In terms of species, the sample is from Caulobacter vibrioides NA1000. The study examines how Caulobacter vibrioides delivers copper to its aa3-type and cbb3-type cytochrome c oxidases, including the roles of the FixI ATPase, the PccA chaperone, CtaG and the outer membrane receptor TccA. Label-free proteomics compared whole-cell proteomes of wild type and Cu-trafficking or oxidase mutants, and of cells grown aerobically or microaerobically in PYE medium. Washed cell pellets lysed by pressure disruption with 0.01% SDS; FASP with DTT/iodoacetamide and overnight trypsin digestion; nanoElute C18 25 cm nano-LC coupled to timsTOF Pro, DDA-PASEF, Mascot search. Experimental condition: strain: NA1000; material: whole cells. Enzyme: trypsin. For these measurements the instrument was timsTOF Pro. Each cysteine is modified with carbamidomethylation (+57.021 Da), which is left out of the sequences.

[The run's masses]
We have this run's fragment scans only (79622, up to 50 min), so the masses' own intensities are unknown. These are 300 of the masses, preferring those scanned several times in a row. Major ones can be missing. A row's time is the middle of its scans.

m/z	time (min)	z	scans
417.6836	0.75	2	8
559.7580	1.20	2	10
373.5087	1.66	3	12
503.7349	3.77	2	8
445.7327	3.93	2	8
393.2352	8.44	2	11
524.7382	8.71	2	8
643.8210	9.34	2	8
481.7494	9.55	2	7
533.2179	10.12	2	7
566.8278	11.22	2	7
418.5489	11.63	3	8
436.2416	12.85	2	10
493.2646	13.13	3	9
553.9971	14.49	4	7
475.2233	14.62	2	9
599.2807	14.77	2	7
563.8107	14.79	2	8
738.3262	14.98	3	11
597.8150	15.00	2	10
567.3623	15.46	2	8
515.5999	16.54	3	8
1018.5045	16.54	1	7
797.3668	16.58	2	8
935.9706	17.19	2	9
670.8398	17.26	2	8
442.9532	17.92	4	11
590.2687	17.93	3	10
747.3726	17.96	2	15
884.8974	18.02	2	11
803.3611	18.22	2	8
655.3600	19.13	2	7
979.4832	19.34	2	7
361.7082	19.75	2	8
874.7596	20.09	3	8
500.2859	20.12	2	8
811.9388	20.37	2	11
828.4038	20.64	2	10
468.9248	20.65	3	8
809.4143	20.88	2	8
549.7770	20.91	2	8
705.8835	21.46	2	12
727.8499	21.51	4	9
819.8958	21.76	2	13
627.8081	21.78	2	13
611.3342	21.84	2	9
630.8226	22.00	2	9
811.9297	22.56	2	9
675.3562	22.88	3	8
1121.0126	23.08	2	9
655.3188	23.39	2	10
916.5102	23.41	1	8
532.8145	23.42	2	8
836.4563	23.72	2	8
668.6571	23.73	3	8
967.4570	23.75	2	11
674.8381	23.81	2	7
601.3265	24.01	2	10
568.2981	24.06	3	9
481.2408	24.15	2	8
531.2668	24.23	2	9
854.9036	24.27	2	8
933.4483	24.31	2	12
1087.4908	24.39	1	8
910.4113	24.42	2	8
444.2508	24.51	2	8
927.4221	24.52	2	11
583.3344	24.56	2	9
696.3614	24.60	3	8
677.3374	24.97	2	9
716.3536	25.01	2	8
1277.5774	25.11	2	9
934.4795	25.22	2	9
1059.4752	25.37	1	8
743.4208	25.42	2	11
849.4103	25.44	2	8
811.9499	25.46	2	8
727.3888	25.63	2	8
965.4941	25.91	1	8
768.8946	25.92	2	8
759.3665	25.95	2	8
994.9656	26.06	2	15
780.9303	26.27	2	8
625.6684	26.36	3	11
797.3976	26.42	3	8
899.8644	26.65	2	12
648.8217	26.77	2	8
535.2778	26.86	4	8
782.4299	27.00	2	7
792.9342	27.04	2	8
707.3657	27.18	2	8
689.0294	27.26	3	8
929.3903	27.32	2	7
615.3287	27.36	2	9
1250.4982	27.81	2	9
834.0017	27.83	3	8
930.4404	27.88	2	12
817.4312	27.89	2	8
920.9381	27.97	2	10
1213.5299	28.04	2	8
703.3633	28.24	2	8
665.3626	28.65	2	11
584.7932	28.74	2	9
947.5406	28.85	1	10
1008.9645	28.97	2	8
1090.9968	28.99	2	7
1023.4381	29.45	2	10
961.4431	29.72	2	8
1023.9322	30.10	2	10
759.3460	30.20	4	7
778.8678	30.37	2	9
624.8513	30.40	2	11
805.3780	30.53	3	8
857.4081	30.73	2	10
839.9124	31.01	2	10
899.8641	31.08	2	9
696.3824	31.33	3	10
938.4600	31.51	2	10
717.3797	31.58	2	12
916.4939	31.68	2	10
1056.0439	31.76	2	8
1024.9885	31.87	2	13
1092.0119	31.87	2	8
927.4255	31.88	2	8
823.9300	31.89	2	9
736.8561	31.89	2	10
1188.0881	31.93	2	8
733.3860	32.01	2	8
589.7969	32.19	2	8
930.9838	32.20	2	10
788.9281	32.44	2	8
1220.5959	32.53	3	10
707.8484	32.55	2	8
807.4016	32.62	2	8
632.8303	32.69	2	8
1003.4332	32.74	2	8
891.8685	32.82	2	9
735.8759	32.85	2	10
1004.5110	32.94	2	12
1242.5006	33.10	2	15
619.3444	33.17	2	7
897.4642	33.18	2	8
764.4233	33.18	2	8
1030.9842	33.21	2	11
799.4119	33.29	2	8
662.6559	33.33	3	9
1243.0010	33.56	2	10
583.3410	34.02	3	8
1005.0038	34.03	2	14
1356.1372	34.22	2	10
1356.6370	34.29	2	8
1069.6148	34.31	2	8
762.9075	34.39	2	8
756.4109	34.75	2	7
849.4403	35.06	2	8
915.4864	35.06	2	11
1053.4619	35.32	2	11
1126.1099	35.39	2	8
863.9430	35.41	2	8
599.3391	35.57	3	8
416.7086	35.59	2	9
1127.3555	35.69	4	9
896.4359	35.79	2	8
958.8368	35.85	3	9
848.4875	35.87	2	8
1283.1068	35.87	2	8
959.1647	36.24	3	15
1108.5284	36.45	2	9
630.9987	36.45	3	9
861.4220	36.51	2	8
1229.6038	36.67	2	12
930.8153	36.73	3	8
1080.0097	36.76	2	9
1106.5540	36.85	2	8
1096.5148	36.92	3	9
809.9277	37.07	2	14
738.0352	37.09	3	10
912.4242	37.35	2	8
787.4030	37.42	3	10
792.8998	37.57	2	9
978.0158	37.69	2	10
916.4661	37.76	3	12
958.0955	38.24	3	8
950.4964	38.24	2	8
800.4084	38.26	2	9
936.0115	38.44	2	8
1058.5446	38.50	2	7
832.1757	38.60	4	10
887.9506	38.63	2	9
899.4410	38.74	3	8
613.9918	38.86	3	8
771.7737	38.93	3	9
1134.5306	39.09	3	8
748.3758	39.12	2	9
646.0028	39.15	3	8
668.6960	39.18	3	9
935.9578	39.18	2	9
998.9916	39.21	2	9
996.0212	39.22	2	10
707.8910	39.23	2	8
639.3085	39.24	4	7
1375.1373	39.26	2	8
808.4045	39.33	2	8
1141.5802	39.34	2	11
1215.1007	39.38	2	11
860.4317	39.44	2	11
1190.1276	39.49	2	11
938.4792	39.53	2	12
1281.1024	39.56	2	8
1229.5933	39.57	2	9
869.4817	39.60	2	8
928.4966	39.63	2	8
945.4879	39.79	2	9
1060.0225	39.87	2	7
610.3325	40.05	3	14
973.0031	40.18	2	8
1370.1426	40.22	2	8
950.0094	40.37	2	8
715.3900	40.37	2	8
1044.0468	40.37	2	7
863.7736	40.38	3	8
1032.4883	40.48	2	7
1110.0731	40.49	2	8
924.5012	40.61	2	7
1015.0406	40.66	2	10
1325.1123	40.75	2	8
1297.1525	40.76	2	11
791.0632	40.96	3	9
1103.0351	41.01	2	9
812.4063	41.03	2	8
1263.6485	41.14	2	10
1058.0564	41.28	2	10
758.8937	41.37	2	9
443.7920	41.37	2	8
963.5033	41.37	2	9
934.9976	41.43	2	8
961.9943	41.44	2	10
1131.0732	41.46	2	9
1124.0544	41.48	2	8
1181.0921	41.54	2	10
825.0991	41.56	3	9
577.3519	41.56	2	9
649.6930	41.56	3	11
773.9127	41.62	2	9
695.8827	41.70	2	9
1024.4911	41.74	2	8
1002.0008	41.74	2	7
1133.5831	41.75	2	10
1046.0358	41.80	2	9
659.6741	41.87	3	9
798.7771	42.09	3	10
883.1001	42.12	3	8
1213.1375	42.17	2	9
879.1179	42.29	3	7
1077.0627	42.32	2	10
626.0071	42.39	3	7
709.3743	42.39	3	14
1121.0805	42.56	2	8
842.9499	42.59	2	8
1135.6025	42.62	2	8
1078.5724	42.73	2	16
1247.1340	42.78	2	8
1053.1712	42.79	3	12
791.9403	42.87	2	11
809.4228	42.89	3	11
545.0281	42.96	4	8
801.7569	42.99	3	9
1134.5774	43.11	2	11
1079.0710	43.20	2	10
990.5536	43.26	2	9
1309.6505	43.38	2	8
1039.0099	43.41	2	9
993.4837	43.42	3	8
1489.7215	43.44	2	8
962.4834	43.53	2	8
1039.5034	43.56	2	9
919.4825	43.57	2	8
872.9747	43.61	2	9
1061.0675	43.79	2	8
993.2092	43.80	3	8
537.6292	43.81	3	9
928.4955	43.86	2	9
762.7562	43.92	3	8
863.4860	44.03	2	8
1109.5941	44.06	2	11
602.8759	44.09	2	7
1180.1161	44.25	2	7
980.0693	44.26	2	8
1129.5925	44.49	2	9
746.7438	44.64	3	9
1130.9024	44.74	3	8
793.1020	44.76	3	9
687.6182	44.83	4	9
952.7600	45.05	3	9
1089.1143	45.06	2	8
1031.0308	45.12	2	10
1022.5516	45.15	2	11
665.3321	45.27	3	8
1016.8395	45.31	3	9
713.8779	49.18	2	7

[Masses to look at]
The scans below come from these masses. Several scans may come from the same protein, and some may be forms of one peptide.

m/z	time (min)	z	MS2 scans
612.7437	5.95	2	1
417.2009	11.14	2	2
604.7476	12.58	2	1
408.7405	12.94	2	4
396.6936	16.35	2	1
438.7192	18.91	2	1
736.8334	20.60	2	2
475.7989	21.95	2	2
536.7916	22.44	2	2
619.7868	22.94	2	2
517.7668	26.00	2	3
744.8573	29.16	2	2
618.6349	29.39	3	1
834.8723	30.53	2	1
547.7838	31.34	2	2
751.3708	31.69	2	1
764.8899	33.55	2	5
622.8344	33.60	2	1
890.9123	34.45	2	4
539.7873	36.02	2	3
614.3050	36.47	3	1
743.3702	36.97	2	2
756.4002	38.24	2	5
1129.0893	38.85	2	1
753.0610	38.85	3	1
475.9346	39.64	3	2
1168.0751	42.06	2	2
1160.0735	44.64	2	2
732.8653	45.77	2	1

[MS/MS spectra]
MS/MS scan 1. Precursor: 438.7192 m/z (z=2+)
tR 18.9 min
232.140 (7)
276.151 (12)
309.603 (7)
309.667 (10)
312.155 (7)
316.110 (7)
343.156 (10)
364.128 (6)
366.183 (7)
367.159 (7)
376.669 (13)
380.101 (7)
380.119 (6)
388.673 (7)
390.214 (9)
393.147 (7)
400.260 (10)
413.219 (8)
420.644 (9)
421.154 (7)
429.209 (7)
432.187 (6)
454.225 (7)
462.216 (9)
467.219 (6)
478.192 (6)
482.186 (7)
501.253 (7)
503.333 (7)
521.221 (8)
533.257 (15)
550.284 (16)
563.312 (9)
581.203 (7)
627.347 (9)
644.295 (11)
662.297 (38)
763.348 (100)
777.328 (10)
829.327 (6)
Interpreted peaks: 276.15 y(2) +EK, 462.22 y(4) +EG, 533.26 y(5) +A, 662.30 y(6) +E, 763.35 y(7) +T, 644.30 y(6)-H2O
Top hit: ITEAEGEK
Match confidence: 99%

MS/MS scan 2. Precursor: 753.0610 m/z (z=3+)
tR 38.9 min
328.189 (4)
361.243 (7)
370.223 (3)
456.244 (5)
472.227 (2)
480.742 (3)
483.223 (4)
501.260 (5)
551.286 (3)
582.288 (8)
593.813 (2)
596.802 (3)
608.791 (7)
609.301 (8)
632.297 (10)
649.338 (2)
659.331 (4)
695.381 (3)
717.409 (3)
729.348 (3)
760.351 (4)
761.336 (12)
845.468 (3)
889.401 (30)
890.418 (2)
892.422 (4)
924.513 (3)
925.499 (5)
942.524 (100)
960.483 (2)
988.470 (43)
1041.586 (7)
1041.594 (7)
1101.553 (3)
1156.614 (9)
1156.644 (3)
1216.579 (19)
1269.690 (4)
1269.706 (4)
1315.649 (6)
Interpreted peaks: 361.24 y(3) +ITK, 717.41 y(6) +QEV, 845.47 y(7) +Q, 942.52 y(8) +P, 1041.59 y(9) +V, 1156.61 y(10) +D, 1269.71 y(11) +L, 370.22 b(3) +RVN, 501.26 b(4) +M, 632.30 b(5) +M, 761.34 b(6) +E, 889.40 b(7) +Q, 988.47 b(8) +V, 1101.55 b(9) +L, 551.29 b(9) 2+, 1216.58 b(10) +D, 608.79 b(10) 2+, 1315.65 b(11) +V, 924.51 y(8)-H2O, 925.50 y(8)-NH3, 890.42 b(15)-H2O 2+, 328.19 VLD internal, 456.24 QVLD internal, 582.29 PQQEV internal
Top hit: RVNMMEQVLDVPQQEVITK
Match confidence: 99%

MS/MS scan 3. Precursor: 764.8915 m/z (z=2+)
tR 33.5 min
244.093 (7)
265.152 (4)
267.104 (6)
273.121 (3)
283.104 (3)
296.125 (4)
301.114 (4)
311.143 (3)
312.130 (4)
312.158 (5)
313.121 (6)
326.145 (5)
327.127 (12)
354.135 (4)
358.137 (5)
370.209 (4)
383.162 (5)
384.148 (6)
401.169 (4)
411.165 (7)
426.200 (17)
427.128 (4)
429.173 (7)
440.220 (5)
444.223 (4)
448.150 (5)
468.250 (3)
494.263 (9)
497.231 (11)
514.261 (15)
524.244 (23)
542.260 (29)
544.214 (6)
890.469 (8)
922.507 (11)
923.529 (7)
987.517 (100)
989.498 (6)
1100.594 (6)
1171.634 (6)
Interpreted peaks: 890.47 y(8), 987.52 y(9) +P, 494.26 y(9) 2+, 1100.59 y(10) +L, 1171.63 y(11) +A, 244.09 b(3) +GAN[Deamidated], 301.11 b(4) +G, 358.14 b(5) +G, 429.17 b(6) +A, 542.26 b(7) +L, 283.10 b(4)-H2O, 411.17 b(6)-H2O, 524.24 b(7)-H2O, 273.12 a(4), 514.26 a(7)
Top hit: GAN[Deamidated]GGALPPDM[Oxidation]SLLAK
Match confidence: 85%

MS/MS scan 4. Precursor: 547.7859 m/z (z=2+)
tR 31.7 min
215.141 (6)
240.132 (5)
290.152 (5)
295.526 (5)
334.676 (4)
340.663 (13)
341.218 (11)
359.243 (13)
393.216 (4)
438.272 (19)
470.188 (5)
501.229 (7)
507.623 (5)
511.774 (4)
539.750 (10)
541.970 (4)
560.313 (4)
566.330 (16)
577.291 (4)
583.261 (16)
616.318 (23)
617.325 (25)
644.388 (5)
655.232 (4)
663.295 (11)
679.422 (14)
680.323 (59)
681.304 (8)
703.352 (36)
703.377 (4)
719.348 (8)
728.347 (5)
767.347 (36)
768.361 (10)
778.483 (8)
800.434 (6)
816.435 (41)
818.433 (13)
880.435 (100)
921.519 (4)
Interpreted peaks: 583.26 y(4), 680.32 y(5) +P, 340.66 y(5) 2+, 767.35 y(6) +S, 880.44 y(7) +L, 215.14 b(2) +TI, 616.32 y(5)-CH4SO, 663.30 y(5)-NH3, 703.35 y(6)-CH4SO, 816.44 y(7)-CH4SO
Top hit: TILSPM[Oxidation]FNR
Match confidence: 98%

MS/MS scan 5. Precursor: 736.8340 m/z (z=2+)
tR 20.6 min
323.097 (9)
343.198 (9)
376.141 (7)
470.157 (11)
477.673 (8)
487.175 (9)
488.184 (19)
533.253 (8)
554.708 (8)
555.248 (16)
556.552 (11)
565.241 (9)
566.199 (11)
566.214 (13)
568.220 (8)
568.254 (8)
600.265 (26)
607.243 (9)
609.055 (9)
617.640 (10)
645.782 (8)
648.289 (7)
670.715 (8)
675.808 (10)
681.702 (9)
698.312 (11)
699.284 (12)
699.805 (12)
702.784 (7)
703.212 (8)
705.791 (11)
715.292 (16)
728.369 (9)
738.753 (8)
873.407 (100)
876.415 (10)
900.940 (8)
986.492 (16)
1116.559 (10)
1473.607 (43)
Interpreted peaks: 648.29 y(6), 873.41 y(8) +PQ, 986.49 y(9) +L, 487.18 b(4), 600.27 b(5) +L, 470.16 b(4)-NH3
Top hit: NN[Deamidated]EQLPQDSAEAR
Match confidence: 40%
Other contenders: N[Deamidated]NEQLPQDSAEAR 20%; NNEQ[Deamidated]LPQDSAEAR 5%
The site of the modification is ambiguous.

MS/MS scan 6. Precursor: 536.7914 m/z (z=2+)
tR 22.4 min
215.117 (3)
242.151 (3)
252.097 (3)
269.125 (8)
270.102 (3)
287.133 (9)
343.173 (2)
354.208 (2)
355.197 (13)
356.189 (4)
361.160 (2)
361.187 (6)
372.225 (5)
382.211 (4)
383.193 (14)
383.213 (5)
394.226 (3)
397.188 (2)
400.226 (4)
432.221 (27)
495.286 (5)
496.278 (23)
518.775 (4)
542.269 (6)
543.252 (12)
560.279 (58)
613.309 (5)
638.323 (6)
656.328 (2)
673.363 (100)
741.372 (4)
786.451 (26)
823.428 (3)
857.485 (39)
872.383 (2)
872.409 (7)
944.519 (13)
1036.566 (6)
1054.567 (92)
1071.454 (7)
Interpreted peaks: 361.19 y(3) +EGR, 432.22 y(4) +A, 560.28 y(5) +Q, 673.36 y(6) +L, 786.45 y(7) +I, 857.49 y(8) +A, 944.52 y(9) +S, 287.13 b(3) +QSA, 215.12 y(2)-NH3, 343.17 y(3)-H2O, 542.27 y(5)-H2O, 543.25 y(5)-NH3, 269.13 b(3)-H2O, 382.21 b(4)-H2O, 383.19 b(4)-NH3, 496.28 b(5)-NH3, 823.43 b(8)-H2O, 242.15 LQ internal
Top hit: QSAILQAEGR
Match confidence: 99%

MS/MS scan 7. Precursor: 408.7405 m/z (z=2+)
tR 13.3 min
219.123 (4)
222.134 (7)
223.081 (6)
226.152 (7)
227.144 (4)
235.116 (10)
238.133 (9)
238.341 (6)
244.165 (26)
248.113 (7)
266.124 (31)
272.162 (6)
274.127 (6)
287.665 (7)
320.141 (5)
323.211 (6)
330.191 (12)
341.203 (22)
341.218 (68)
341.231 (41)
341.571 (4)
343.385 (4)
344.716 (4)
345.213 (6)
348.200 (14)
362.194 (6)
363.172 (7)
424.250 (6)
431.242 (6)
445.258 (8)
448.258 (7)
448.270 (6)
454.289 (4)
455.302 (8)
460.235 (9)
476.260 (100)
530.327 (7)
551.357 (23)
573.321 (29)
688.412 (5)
Interpreted peaks: 244.17 y(2) +PK, 341.22 y(3) +P, 551.36 y(5) +PL, 688.41 y(6) +H, 266.12 b(3) +AGH, 363.17 b(4) +P, 476.26 b(5) +L, 573.32 b(6) +P, 226.15 y(2)-H2O, 248.11 b(3)-H2O, 238.13 a(3), 235.12 HP internal, 348.20 HPL internal, 445.26 HPLP internal
Top hit: AGHPLPPK
Match confidence: 95%

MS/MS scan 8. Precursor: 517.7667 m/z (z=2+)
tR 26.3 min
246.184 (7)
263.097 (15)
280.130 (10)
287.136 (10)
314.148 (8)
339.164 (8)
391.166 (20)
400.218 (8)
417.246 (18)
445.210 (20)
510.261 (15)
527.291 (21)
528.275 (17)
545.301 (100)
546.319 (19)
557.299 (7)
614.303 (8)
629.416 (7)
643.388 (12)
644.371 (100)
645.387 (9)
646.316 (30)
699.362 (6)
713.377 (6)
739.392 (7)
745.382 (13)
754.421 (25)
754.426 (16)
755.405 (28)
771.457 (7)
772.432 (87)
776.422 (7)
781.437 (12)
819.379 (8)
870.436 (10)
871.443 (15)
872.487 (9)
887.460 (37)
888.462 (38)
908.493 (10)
Interpreted peaks: 417.25 y(3) +LQ[Deamidated]R, 545.30 y(4) +Q, 644.37 y(5) +V, 772.43 y(6) +Q, 887.46 y(7) +D, 263.10 b(2) +FD, 391.17 b(3) +Q, 287.14 y(2)-NH3, 400.22 y(3)-NH3, 527.29 y(4)-H2O, 528.28 y(4)-NH3, 755.41 y(6)-NH3, 870.44 y(7)-NH3, 888.46 y(7) M+1
Top hit: FDQVQLQ[Deamidated]R
Match confidence: 98%

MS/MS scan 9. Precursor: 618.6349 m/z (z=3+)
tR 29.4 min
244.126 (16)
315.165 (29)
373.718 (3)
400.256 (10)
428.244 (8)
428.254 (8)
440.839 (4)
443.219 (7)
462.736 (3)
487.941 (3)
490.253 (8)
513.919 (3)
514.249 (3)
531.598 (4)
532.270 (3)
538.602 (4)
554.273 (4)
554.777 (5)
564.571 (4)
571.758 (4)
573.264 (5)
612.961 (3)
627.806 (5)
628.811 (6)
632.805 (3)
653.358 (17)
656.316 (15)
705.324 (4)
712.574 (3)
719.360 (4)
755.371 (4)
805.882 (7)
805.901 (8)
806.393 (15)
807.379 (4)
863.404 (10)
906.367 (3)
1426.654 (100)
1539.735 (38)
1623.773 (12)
Interpreted peaks: none made
Top hit: unknown

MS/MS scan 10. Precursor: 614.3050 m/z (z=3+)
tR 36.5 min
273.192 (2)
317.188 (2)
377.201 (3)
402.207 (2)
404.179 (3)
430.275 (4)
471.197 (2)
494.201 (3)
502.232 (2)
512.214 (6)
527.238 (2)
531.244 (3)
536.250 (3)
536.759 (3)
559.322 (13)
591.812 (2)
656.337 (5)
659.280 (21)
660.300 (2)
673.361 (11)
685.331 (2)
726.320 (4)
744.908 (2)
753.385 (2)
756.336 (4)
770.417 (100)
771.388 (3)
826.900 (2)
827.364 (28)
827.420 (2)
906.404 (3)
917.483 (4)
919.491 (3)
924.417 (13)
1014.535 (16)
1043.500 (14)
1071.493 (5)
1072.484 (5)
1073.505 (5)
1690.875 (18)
Interpreted peaks: 317.19 y(3) +AAR, 430.28 y(4) +I, 559.32 y(5) +E, 673.36 y(6) +N, 770.42 y(7) +P, 917.48 y(8) +F, 1014.54 y(9) +P, 591.81 y(11) 2+ +PA, 826.90 y(15) 2+, 512.21 b(5), 659.28 b(6) +F, 756.34 b(7) +P, 827.36 b(8) +A, 924.42 b(9) +P, 1071.49 b(10) +F, 536.25 b(10) 2+, 656.34 y(6)-NH3, 753.39 y(7)-NH3, 377.20 y(7)-NH3 2+, 494.20 b(5)-H2O, 906.40 b(9)-H2O, 527.24 b(10)-H2O 2+, 1043.50 a(10), 471.20 ADHF internal
Top hit: TSADHFPAPFPNEIAAR
Match confidence: 99%

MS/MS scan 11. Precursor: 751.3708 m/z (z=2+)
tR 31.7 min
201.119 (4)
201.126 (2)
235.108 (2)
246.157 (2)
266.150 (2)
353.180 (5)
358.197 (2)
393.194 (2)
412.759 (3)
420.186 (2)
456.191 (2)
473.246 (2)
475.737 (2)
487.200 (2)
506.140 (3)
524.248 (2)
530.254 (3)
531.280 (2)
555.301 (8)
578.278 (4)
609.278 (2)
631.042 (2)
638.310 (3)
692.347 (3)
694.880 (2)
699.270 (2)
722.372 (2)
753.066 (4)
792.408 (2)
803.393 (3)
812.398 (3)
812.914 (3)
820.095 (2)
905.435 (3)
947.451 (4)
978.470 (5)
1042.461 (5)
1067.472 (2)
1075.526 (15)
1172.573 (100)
Interpreted peaks: 246.16 y(2) +AR, 393.19 y(3) +M[Oxidation], 578.28 y(5) +NA, 792.41 y(7) +IT, 978.47 y(9) +AD, 1075.53 y(10) +P, 1172.57 y(11) +P, 201.13 a(2), 266.15 PPA internal
Top hit: DLTPPADITNAM[Oxidation]AR
Match confidence: 99%

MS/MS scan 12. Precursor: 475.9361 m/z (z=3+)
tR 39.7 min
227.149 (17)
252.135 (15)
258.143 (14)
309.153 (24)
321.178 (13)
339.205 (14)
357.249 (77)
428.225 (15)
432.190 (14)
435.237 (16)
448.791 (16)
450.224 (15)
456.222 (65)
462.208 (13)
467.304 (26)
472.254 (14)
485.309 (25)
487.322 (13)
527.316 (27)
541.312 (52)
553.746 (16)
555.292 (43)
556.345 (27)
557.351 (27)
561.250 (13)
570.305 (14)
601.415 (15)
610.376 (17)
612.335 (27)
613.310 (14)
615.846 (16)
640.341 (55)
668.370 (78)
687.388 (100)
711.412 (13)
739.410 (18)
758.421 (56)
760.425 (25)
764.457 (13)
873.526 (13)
Interpreted peaks: 357.25 y(3) +PLK, 485.31 y(4) +Q, 556.35 y(5) +A, 687.39 y(6) +M, 758.42 y(7) +A, 555.29 b(6), 668.37 b(7) +I, 739.41 b(8) +A, 252.14 PPG internal, 309.15 PPGG internal, 339.21 QPL internal, 456.22 PPGGF internal, 472.25 PGGFI internal
Top hit: VPPGGFIAMAQPLK
Match confidence: 90%

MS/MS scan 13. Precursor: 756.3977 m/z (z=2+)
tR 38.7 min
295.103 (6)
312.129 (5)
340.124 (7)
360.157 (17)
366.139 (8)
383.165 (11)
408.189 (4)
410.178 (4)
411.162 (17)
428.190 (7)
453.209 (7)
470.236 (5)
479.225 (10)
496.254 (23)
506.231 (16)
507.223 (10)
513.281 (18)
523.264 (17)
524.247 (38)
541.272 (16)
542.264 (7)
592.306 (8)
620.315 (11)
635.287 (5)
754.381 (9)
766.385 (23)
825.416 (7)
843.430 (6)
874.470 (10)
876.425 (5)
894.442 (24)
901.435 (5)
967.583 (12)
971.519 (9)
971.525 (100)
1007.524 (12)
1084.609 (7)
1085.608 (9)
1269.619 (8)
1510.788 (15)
Interpreted peaks: 874.47 y(8), 971.53 y(9) +P, 1084.61 y(10) +L, 428.19 b(6), 541.27 b(7) +L, 340.12 b(5)-NH3, 410.18 b(6)-H2O, 411.16 b(6)-NH3, 523.26 b(7)-H2O, 524.25 b(7)-NH3, 620.32 b(8)-H2O, 513.28 a(7), 1085.61 y(10) M+1
Top hit: GANGGALPPDMSLLAK
Match confidence: 60%

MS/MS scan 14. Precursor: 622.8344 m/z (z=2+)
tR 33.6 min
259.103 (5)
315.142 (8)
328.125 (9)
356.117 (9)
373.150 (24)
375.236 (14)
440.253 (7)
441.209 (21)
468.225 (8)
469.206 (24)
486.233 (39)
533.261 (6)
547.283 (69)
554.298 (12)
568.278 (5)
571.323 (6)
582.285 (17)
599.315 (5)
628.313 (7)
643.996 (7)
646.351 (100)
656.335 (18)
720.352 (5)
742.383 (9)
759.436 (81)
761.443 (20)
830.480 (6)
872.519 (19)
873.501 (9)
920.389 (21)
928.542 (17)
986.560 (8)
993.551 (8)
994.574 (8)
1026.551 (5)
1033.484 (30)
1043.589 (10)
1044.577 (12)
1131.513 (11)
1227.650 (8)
Interpreted peaks: none made
Top hit: unassigned

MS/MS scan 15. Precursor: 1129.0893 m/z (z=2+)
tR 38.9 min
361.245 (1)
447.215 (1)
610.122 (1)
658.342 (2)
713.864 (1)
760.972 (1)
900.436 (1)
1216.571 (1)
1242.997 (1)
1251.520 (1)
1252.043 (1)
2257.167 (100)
Interpreted peaks: 361.25 y(3) +ITK, 1216.57 b(10), 658.34 b(11) 2+ +V, 2257.17 p
Top hit: RVNMMEQVLDVPQQEVITK
Match confidence: 60%

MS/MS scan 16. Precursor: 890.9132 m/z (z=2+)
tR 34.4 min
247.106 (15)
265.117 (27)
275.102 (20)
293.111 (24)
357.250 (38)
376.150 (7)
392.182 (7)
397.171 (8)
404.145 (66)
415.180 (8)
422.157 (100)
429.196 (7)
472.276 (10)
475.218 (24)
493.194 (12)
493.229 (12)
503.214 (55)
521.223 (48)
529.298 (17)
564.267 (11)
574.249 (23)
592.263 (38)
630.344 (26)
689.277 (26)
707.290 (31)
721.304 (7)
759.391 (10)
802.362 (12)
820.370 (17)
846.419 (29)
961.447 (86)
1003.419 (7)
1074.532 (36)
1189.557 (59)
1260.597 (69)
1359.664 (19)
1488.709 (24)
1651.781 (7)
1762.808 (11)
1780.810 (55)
Interpreted peaks: 357.25 y(3) +PIK, 472.28 y(4) +D, 529.30 y(5) +G, 630.34 y(6) +T, 759.39 y(7) +E, 846.42 y(8) +S, 961.45 y(9) +D, 1074.53 y(10) +I, 1189.56 y(11) +D, 1260.60 y(12) +A, 1359.66 y(13) +V, 1488.71 y(14) +E, 1651.78 y(15) +Y, 293.11 b(2) +EY, 422.16 b(3) +E, 521.22 b(4) +V, 592.26 b(5) +A, 707.29 b(6) +D, 820.37 b(7) +I, 275.10 b(2)-H2O, 404.15 b(3)-H2O, 503.21 b(4)-H2O, 574.25 b(5)-H2O, 689.28 b(6)-H2O, 802.36 b(7)-H2O, 265.12 a(2), 493.23 a(4), 564.27 a(5), 1780.81 p, 392.18 YEV internal, 415.18 EVAD internal
Top hit: EYEVADIDSETGDPIK
Match confidence: 99%

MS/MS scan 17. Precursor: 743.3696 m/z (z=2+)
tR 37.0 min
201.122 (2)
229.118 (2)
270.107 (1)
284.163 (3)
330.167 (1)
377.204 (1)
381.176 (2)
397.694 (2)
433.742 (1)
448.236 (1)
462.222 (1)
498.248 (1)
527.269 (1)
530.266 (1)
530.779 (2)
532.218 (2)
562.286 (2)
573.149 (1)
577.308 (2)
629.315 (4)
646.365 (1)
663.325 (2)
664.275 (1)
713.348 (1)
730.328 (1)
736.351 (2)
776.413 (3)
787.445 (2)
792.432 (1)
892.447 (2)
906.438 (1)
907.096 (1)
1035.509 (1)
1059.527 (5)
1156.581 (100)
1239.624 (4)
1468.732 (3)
Against scan 11, this peptide measures about 16.00 Da lighter. Moved by the same mass: that scan's y(5) to 562.29, y(7) to 776.41, y(10) to 1059.53, y(11) to 1156.58.
Interpreted peaks: 448.24 y(4), 562.29 y(5) +N, 663.33 y(6) +T, 776.41 y(7) +I, 1059.53 y(10) +PAD, 530.27 y(10) 2+, 1156.58 y(11) +P, 629.32 y(12) 2+ +T, 229.12 b(2) +DL, 330.17 b(3) +T, 1239.62 y(12)-H2O, 577.31 b(6)-H2O, 201.12 a(2), 381.18 PPAD internal
Top hit: DLTPPADITNAMAR
Match confidence: 99%

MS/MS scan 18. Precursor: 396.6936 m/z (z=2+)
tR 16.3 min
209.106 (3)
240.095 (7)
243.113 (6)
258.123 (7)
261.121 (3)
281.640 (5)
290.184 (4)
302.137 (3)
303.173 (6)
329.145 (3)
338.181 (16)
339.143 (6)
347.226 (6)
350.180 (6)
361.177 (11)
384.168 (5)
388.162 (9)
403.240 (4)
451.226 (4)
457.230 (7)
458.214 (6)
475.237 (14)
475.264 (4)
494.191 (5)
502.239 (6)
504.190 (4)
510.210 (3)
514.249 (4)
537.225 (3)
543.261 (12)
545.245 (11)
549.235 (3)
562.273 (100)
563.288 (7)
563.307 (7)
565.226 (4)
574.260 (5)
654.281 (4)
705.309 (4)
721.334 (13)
Interpreted peaks: none made
Top hit: unidentified

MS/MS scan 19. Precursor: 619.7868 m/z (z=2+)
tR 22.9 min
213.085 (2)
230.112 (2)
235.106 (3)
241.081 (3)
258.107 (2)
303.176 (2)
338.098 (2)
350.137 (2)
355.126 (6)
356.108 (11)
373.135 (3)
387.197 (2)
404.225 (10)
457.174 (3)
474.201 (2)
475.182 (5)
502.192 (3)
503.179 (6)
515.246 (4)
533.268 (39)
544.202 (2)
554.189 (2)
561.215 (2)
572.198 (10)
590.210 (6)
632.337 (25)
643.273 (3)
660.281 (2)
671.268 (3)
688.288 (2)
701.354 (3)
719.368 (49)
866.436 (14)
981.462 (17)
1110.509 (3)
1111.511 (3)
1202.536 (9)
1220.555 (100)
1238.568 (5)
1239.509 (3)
Interpreted peaks: 303.18 y(2) +QR, 404.23 y(3) +T, 533.27 y(4) +E, 632.34 y(5) +V, 719.37 y(6) +S, 866.44 y(7) +F, 981.46 y(8) +D, 1110.51 y(9) +E, 258.11 b(2) +QE, 373.14 b(3) +D, 387.20 y(3)-NH3, 701.35 y(6)-H2O, 241.08 b(2)-NH3, 355.13 b(3)-H2O, 356.11 b(3)-NH3, 502.19 b(4)-H2O, 503.18 b(4)-NH3, 590.21 b(5)-NH3, 688.29 b(6)-H2O, 230.11 a(2), 1238.57 p, 235.11 FS internal, 350.14 DFS internal, 1111.51 y(9) M+1
Top hit: QEDFSVETQR
Match confidence: 99%

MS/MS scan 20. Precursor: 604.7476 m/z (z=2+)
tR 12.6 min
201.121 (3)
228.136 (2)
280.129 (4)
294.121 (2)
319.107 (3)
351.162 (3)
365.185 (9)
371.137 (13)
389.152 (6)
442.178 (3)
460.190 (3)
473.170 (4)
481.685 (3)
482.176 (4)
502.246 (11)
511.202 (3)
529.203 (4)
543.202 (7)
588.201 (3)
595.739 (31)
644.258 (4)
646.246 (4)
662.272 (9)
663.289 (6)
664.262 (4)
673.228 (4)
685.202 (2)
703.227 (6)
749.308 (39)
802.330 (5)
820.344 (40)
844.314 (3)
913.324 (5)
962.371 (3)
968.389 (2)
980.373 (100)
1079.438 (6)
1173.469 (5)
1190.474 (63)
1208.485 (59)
Interpreted peaks: 365.19 y(3) +SMK, 502.25 y(4) +H, 662.27 y(5) +C, 749.31 y(6) +S, 820.34 y(7) +A, 980.37 y(8) +C, 1079.44 y(9) +V, 389.15 b(3) +EVC, 460.19 b(4) +A, 844.31 b(7) +SCH, 644.26 y(5)-H2O, 802.33 y(7)-H2O, 962.37 y(8)-H2O, 481.69 y(8)-H2O 2+, 482.18 y(8)-NH3 2+, 371.14 b(3)-H2O, 442.18 b(4)-H2O, 529.20 b(5)-H2O, 913.32 b(8)-H2O, 201.12 a(2), 595.74 p-H2O 2+, 1208.49 p, 319.11 CAS internal
Top hit: EVCASCHSMK
Match confidence: 99%

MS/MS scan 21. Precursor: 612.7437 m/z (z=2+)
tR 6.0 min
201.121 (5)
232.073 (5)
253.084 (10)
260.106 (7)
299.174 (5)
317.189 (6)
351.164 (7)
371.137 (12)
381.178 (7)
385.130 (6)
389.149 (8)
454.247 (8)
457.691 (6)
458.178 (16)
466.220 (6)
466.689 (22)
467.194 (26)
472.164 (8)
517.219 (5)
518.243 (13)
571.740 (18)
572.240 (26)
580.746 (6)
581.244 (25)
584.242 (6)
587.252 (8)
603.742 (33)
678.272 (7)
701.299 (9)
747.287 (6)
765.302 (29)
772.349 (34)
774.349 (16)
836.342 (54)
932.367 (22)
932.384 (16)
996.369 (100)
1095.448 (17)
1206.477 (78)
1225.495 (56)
Relative to scan 20, the neutral mass is about 15.99 Da heavier. Recurring here: scan 20's b(3). Moved by the same mass: scan 20's y(3) to 381.18, y(4) to 518.24, y(5) to 678.27, y(6) to 765.30, y(7) to 836.34.
Interpreted peaks: 381.18 y(3) +SM[Oxidation]K, 518.24 y(4) +H, 678.27 y(5) +C, 765.30 y(6) +S, 836.34 y(7) +A, 996.37 y(8) +C, 1095.45 y(9) +V, 389.15 b(3) +EVC, 701.30 y(6)-CH4SO, 747.29 y(6)-H2O, 932.37 y(8)-CH4SO, 371.14 b(3)-H2O, 201.12 a(2), 580.75 p-CH4SO 2+, 603.74 p-H2O 2+, 385.13 SCH internal, 472.16 SCHS internal
Top hit: EVCASCHSM[Oxidation]K
Match confidence: 99%

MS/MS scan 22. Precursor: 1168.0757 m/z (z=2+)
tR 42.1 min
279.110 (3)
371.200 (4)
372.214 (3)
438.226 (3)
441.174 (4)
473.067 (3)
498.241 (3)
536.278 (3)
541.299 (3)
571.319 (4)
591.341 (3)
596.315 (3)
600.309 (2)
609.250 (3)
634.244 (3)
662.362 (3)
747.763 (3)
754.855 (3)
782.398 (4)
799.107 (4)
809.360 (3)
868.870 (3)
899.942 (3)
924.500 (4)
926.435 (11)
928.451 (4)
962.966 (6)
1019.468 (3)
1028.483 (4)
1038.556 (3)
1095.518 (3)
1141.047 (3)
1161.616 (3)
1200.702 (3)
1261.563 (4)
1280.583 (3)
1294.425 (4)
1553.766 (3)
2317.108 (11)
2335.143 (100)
Interpreted peaks: 782.40 y(7), 926.44 y(9) +SG, 1019.47 y(20) 2+, 541.30 b(6), 1553.77 b(16), 571.32 y(6)-CH4SO, 1280.58 y(13)-NH3, 2335.14 p
Top hit: AILDAGPWVDGNVTSGFQAAM[Oxidation]AK
Match confidence: 60%

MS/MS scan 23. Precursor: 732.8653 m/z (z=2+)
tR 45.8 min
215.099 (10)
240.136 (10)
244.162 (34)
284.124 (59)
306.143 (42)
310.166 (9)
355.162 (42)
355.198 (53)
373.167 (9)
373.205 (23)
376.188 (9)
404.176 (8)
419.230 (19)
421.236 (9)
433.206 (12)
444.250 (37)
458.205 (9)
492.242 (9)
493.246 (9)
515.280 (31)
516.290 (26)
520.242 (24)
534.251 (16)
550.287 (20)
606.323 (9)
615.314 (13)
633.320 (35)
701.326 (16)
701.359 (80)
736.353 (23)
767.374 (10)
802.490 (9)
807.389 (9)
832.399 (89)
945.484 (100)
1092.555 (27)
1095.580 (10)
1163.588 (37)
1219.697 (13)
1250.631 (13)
Interpreted peaks: 244.16 y(2) +PK, 373.21 y(3) +E, 444.25 y(4) +A, 515.28 y(5) +A, 701.36 y(6) +W, 832.40 y(7) +M, 945.48 y(8) +L, 1092.56 y(9) +F, 1163.59 y(10) +A, 1250.63 y(11) +S, 215.10 b(2) +DV, 373.17 b(4) +SA, 520.24 b(5) +F, 633.32 b(6) +L, 355.20 y(3)-H2O, 284.12 b(3)-H2O, 355.16 b(4)-H2O, 615.31 b(6)-H2O, 492.24 a(5), 306.14 SAF internal, 419.23 SAFL internal, 458.21 WAAE internal
Top hit: DVSAFLMWAAEPK
Match confidence: 99%

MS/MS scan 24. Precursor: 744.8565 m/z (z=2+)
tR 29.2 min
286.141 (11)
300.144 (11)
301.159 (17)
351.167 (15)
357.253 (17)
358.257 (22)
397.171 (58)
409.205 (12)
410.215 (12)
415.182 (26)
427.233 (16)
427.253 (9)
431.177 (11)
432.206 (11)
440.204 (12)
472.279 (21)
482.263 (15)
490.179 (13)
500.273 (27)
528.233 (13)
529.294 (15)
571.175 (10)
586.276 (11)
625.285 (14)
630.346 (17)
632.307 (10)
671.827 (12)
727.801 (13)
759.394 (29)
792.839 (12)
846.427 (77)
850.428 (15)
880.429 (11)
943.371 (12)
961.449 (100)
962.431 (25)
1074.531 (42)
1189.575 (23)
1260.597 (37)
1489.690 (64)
Relative to scan 16, this peptide measures about 292.11 Da lighter. Shared peaks include that scan's y(5), y(6), y(7), y(8), y(9), y(10), y(11) and y(12). Moved by the same mass: scan 16's b(6) to 415.18 (b(4) here).
Interpreted peaks: 357.25 y(3) +PIK, 472.28 y(4) +D, 529.29 y(5) +G, 630.35 y(6) +T, 759.39 y(7) +E, 846.43 y(8) +S, 961.45 y(9) +D, 1074.53 y(10) +I, 1189.58 y(11) +D, 1260.60 y(12) +A, 415.18 b(4), 586.28 y(11)-H2O 2+, 671.83 y(13)-NH3 2+, 397.17 b(4)-H2O, 625.29 b(6)-H2O, 286.14 VAD internal, 431.18 DIDS internal
Top hit: EVADIDSETGDPIK
Match confidence: 99%

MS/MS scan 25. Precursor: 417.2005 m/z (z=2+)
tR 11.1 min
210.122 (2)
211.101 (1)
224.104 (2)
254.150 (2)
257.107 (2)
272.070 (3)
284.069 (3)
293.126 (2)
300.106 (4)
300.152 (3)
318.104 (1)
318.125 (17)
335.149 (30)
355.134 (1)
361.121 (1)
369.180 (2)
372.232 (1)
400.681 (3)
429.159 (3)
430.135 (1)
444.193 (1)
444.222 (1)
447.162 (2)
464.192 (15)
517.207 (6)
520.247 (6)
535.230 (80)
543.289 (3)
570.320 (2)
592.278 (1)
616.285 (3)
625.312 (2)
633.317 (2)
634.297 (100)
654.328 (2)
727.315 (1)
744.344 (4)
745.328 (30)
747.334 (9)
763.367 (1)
Interpreted peaks: 335.15 y(2) +CR, 464.19 y(3) +E, 535.23 y(4) +A, 634.30 y(5) +V, 318.13 y(2)-NH3, 447.16 y(3)-NH3, 616.29 y(5)-H2O, 744.34 y(6)-H2O, 745.33 y(6)-NH3
Top hit: AQVAECR
Match confidence: 99%

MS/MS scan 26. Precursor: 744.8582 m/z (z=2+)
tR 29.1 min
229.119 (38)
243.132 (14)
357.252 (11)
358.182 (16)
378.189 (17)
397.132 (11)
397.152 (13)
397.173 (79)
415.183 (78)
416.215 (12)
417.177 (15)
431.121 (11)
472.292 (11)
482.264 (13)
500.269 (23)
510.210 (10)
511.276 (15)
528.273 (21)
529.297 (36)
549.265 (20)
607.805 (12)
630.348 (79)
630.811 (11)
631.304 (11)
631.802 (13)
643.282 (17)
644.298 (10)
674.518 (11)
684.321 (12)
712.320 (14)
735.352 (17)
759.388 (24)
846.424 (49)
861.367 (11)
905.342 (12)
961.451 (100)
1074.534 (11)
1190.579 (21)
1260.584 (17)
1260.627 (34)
The same precursor as scan 24 and at about the same time. Recurring here: that scan's y(3), y(5), y(6), y(7), y(8), y(9), y(10) and y(12).
Interpreted peaks: 357.25 y(3) +PIK, 529.30 y(5) +GD, 630.35 y(6) +T, 759.39 y(7) +E, 846.42 y(8) +S, 961.45 y(9) +D, 1074.53 y(10) +I, 1260.58 y(12) +AD, 630.81 y(12) 2+, 229.12 b(2) +EV, 415.18 b(4) +AD, 528.27 b(5) +I, 643.28 b(6) +D, 397.17 b(4)-H2O, 712.32 b(7)-H2O, 500.27 a(5)
Top hit: EVADIDSETGDPIK
Match confidence: 99%

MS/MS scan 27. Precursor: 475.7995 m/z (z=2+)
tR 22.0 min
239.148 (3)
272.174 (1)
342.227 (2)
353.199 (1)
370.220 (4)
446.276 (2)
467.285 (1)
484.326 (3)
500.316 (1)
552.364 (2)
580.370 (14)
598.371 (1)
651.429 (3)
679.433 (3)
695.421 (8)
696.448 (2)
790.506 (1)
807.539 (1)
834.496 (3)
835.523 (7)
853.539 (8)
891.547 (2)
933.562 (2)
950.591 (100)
Interpreted peaks: 272.17 y(2) +RP, 484.33 y(4) +LV, 695.42 y(6) +NP, 370.22 b(3) +VRN, 679.43 b(6) +PLV, 835.52 b(7) +R, 834.50 y(7)-NH3, 239.15 b(2)-NH3, 353.20 b(3)-NH3, 342.23 a(3), 651.43 a(6), 807.54 a(7), 467.29 p-NH3 2+, 950.59 p
Top hit: VRNPLVRP
Match confidence: 99%

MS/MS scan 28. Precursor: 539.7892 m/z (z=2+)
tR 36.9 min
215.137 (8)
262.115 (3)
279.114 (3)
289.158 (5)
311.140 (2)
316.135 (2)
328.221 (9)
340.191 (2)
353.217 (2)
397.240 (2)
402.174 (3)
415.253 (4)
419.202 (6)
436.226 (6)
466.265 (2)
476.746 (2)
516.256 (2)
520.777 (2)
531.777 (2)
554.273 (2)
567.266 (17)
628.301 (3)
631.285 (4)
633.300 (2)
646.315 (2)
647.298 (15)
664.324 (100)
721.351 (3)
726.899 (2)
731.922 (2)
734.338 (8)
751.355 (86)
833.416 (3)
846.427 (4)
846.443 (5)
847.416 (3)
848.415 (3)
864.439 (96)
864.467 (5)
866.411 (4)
Relative to scan 4, this peptide measures about 15.99 Da lighter. Shared peaks include scan 4's b(2). Shifted by that mass: that scan's y(4) to 567.27, y(5) to 664.32, y(6) to 751.36, y(7) to 864.44.
Interpreted peaks: 289.16 y(2) +NR, 436.23 y(3) +F, 567.27 y(4) +M, 664.32 y(5) +P, 751.36 y(6) +S, 864.44 y(7) +L, 215.14 b(2) +TI, 328.22 b(3) +L, 415.25 b(4) +S, 419.20 y(3)-NH3, 647.30 y(5)-NH3, 734.34 y(6)-NH3, 846.43 y(7)-H2O, 847.42 y(7)-NH3, 397.24 b(4)-H2O, 262.12 FN internal, 279.11 MF internal
Top hit: TILSPMFNR
Match confidence: 99%

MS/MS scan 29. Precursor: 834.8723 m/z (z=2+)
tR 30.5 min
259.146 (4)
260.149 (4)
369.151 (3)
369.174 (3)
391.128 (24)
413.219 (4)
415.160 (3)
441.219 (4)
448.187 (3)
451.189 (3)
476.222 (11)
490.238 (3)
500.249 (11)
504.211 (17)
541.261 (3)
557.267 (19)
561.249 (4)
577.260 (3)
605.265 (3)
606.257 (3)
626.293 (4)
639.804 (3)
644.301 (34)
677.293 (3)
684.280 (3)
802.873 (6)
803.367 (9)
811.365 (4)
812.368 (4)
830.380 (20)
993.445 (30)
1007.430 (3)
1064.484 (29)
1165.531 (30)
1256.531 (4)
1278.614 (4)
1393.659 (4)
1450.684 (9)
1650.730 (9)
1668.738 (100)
Interpreted peaks: 413.22 y(3) +HEK, 500.25 y(4) +S, 557.27 y(5) +G, 644.30 y(6) +S, 830.38 y(7) +W, 993.45 y(8) +Y, 1064.48 y(9) +A, 1165.53 y(10) +T, 1278.61 y(11) +L, 639.80 y(11) 2+, 1393.66 y(12) +D, 1450.68 y(13) +G, 391.13 b(4), 504.21 b(5) +L, 605.27 b(6) +T, 1256.53 b(12), 626.29 y(6)-H2O, 812.37 y(7)-H2O, 541.26 b(6)-CH4SO, 1007.43 b(9)-H2O, 476.22 a(5), 802.87 p-CH4SO 2+, 1668.74 p, 369.15 SGSH internal
Top hit: M[Oxidation]AGDLTAYWSGSHEK
Match confidence: 99%

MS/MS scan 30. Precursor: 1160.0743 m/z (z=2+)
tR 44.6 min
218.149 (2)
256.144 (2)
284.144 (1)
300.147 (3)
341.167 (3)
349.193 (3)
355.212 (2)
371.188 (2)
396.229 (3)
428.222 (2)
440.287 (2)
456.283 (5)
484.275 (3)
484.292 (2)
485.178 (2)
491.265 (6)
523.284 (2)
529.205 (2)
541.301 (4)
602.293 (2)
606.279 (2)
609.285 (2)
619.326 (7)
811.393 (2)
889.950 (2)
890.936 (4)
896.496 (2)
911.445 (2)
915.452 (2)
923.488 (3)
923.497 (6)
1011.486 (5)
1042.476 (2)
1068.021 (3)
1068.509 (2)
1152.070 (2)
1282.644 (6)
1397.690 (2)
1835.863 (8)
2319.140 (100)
Interpreted peaks: 218.15 y(2) +AK, 349.19 y(3) +M, 491.27 y(5) +AA, 619.33 y(6) +Q, 1011.49 y(10), 1835.86 y(18), 1068.02 y(21) 2+ +LDA, 484.28 b(5), 541.30 b(6) +G, 923.50 b(9) +PWV, 602.29 y(6)-NH3, 523.28 b(6)-H2O, 456.28 a(5), 2319.14 p
Top hit: AILDAGPWVDGNVTSGFQAAMAK
Match confidence: 90%

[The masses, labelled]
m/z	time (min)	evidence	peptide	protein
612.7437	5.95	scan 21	EVCASCHSM[Oxidation]K	Cytochrome c1 (A0A0H3C704)
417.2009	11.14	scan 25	AQVAECR	CC_0027
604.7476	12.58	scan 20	EVCASCHSMK	Cytochrome c1 (A0A0H3C704)
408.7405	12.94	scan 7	AGHPLPPK	Cytochrome c1 (A0A0H3C704)
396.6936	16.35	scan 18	not assigned	-
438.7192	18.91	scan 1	ITEAEGEK	Protein QmcA (A0A0H3CDE5)
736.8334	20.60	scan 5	NN[Deamidated]EQLPQDSAEAR (only a guess)	CC_0027, if the peptide is right
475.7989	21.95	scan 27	VRNPLVRP	Lipoprotein (A0A0H3C9H7)
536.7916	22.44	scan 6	QSAILQAEGR	Protein QmcA (A0A0H3CDE5)
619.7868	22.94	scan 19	QEDFSVETQR	Lipoprotein (A0A0H3C9H7)
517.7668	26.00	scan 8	FDQVQLQ[Deamidated]R	Cytochrome c1 (A0A0H3C704)
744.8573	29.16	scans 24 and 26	EVADIDSETGDPIK	Cytochrome c1 (A0A0H3C704)
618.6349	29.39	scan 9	not assigned	-
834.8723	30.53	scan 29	M[Oxidation]AGDLTAYWSGSHEK	Cytochrome c1 (A0A0H3C704)
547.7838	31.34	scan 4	TILSPM[Oxidation]FNR	CC_0027
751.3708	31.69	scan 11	DLTPPADITNAM[Oxidation]AR	Protein QmcA (A0A0H3CDE5)
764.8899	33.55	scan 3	GAN[Deamidated]GGALPPDM[Oxidation]SLLAK	Cytochrome c1 (A0A0H3C704)
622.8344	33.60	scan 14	not assigned	-
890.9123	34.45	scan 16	EYEVADIDSETGDPIK	Cytochrome c1 (A0A0H3C704)
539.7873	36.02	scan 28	TILSPMFNR	CC_0027
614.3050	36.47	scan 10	TSADHFPAPFPNEIAAR	Cytochrome c1 (A0A0H3C704)
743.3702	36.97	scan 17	DLTPPADITNAMAR	Protein QmcA (A0A0H3CDE5)
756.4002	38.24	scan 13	GANGGALPPDMSLLAK (uncertain)	Cytochrome c1 (A0A0H3C704), if the peptide is right
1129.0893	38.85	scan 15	RVNMMEQVLDVPQQEVITK (uncertain)	Protein QmcA (A0A0H3CDE5), if the peptide is right
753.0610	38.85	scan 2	RVNMMEQVLDVPQQEVITK	Protein QmcA (A0A0H3CDE5)
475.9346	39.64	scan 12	VPPGGFIAMAQPLK	Cytochrome c1 (A0A0H3C704)
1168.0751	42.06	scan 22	AILDAGPWVDGNVTSGFQAAM[Oxidation]AK (uncertain)	CC_0027, if the peptide is right
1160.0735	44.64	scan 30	AILDAGPWVDGNVTSGFQAAMAK	CC_0027
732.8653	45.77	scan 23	DVSAFLMWAAEPK	Cytochrome c1 (A0A0H3C704)

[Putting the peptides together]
- Scans 1, 2, 6, 11 and 17: 4 peptides of Protein QmcA (CCNA_03485, A0A0H3CDE5). These scans cover residues 59-77, 162-175, 187-194 and 206-215 of its 324 residues. Scan 15 may belong here too.
- Scans 3, 7, 8, 10, 12, 16, 20, 21, 23, 24, 26 and 29: 10 peptides of Cytochrome c1 (CCNA_00507, A0A0H3C704). These scans cover residues 23-30, 43-50, 57-66, 100-115, 119-151, 186-214 and 234-246 of its 281 residues. Scan 13 may belong here too.
- Scans 4, 25, 28 and 30: 3 peptides of PKHD-type hydroxylase CC_0027 (CC_0027, Q9AC39). These scans cover residues 12-41 and 78-86 of its 227 residues. Scans 5 and 22 may belong here too.
- Scans 19 and 27: 2 peptides of Lipoprotein (CCNA_02597, A0A0H3C9H7). These scans cover residues 66-75 and 119-126 of its 126 residues.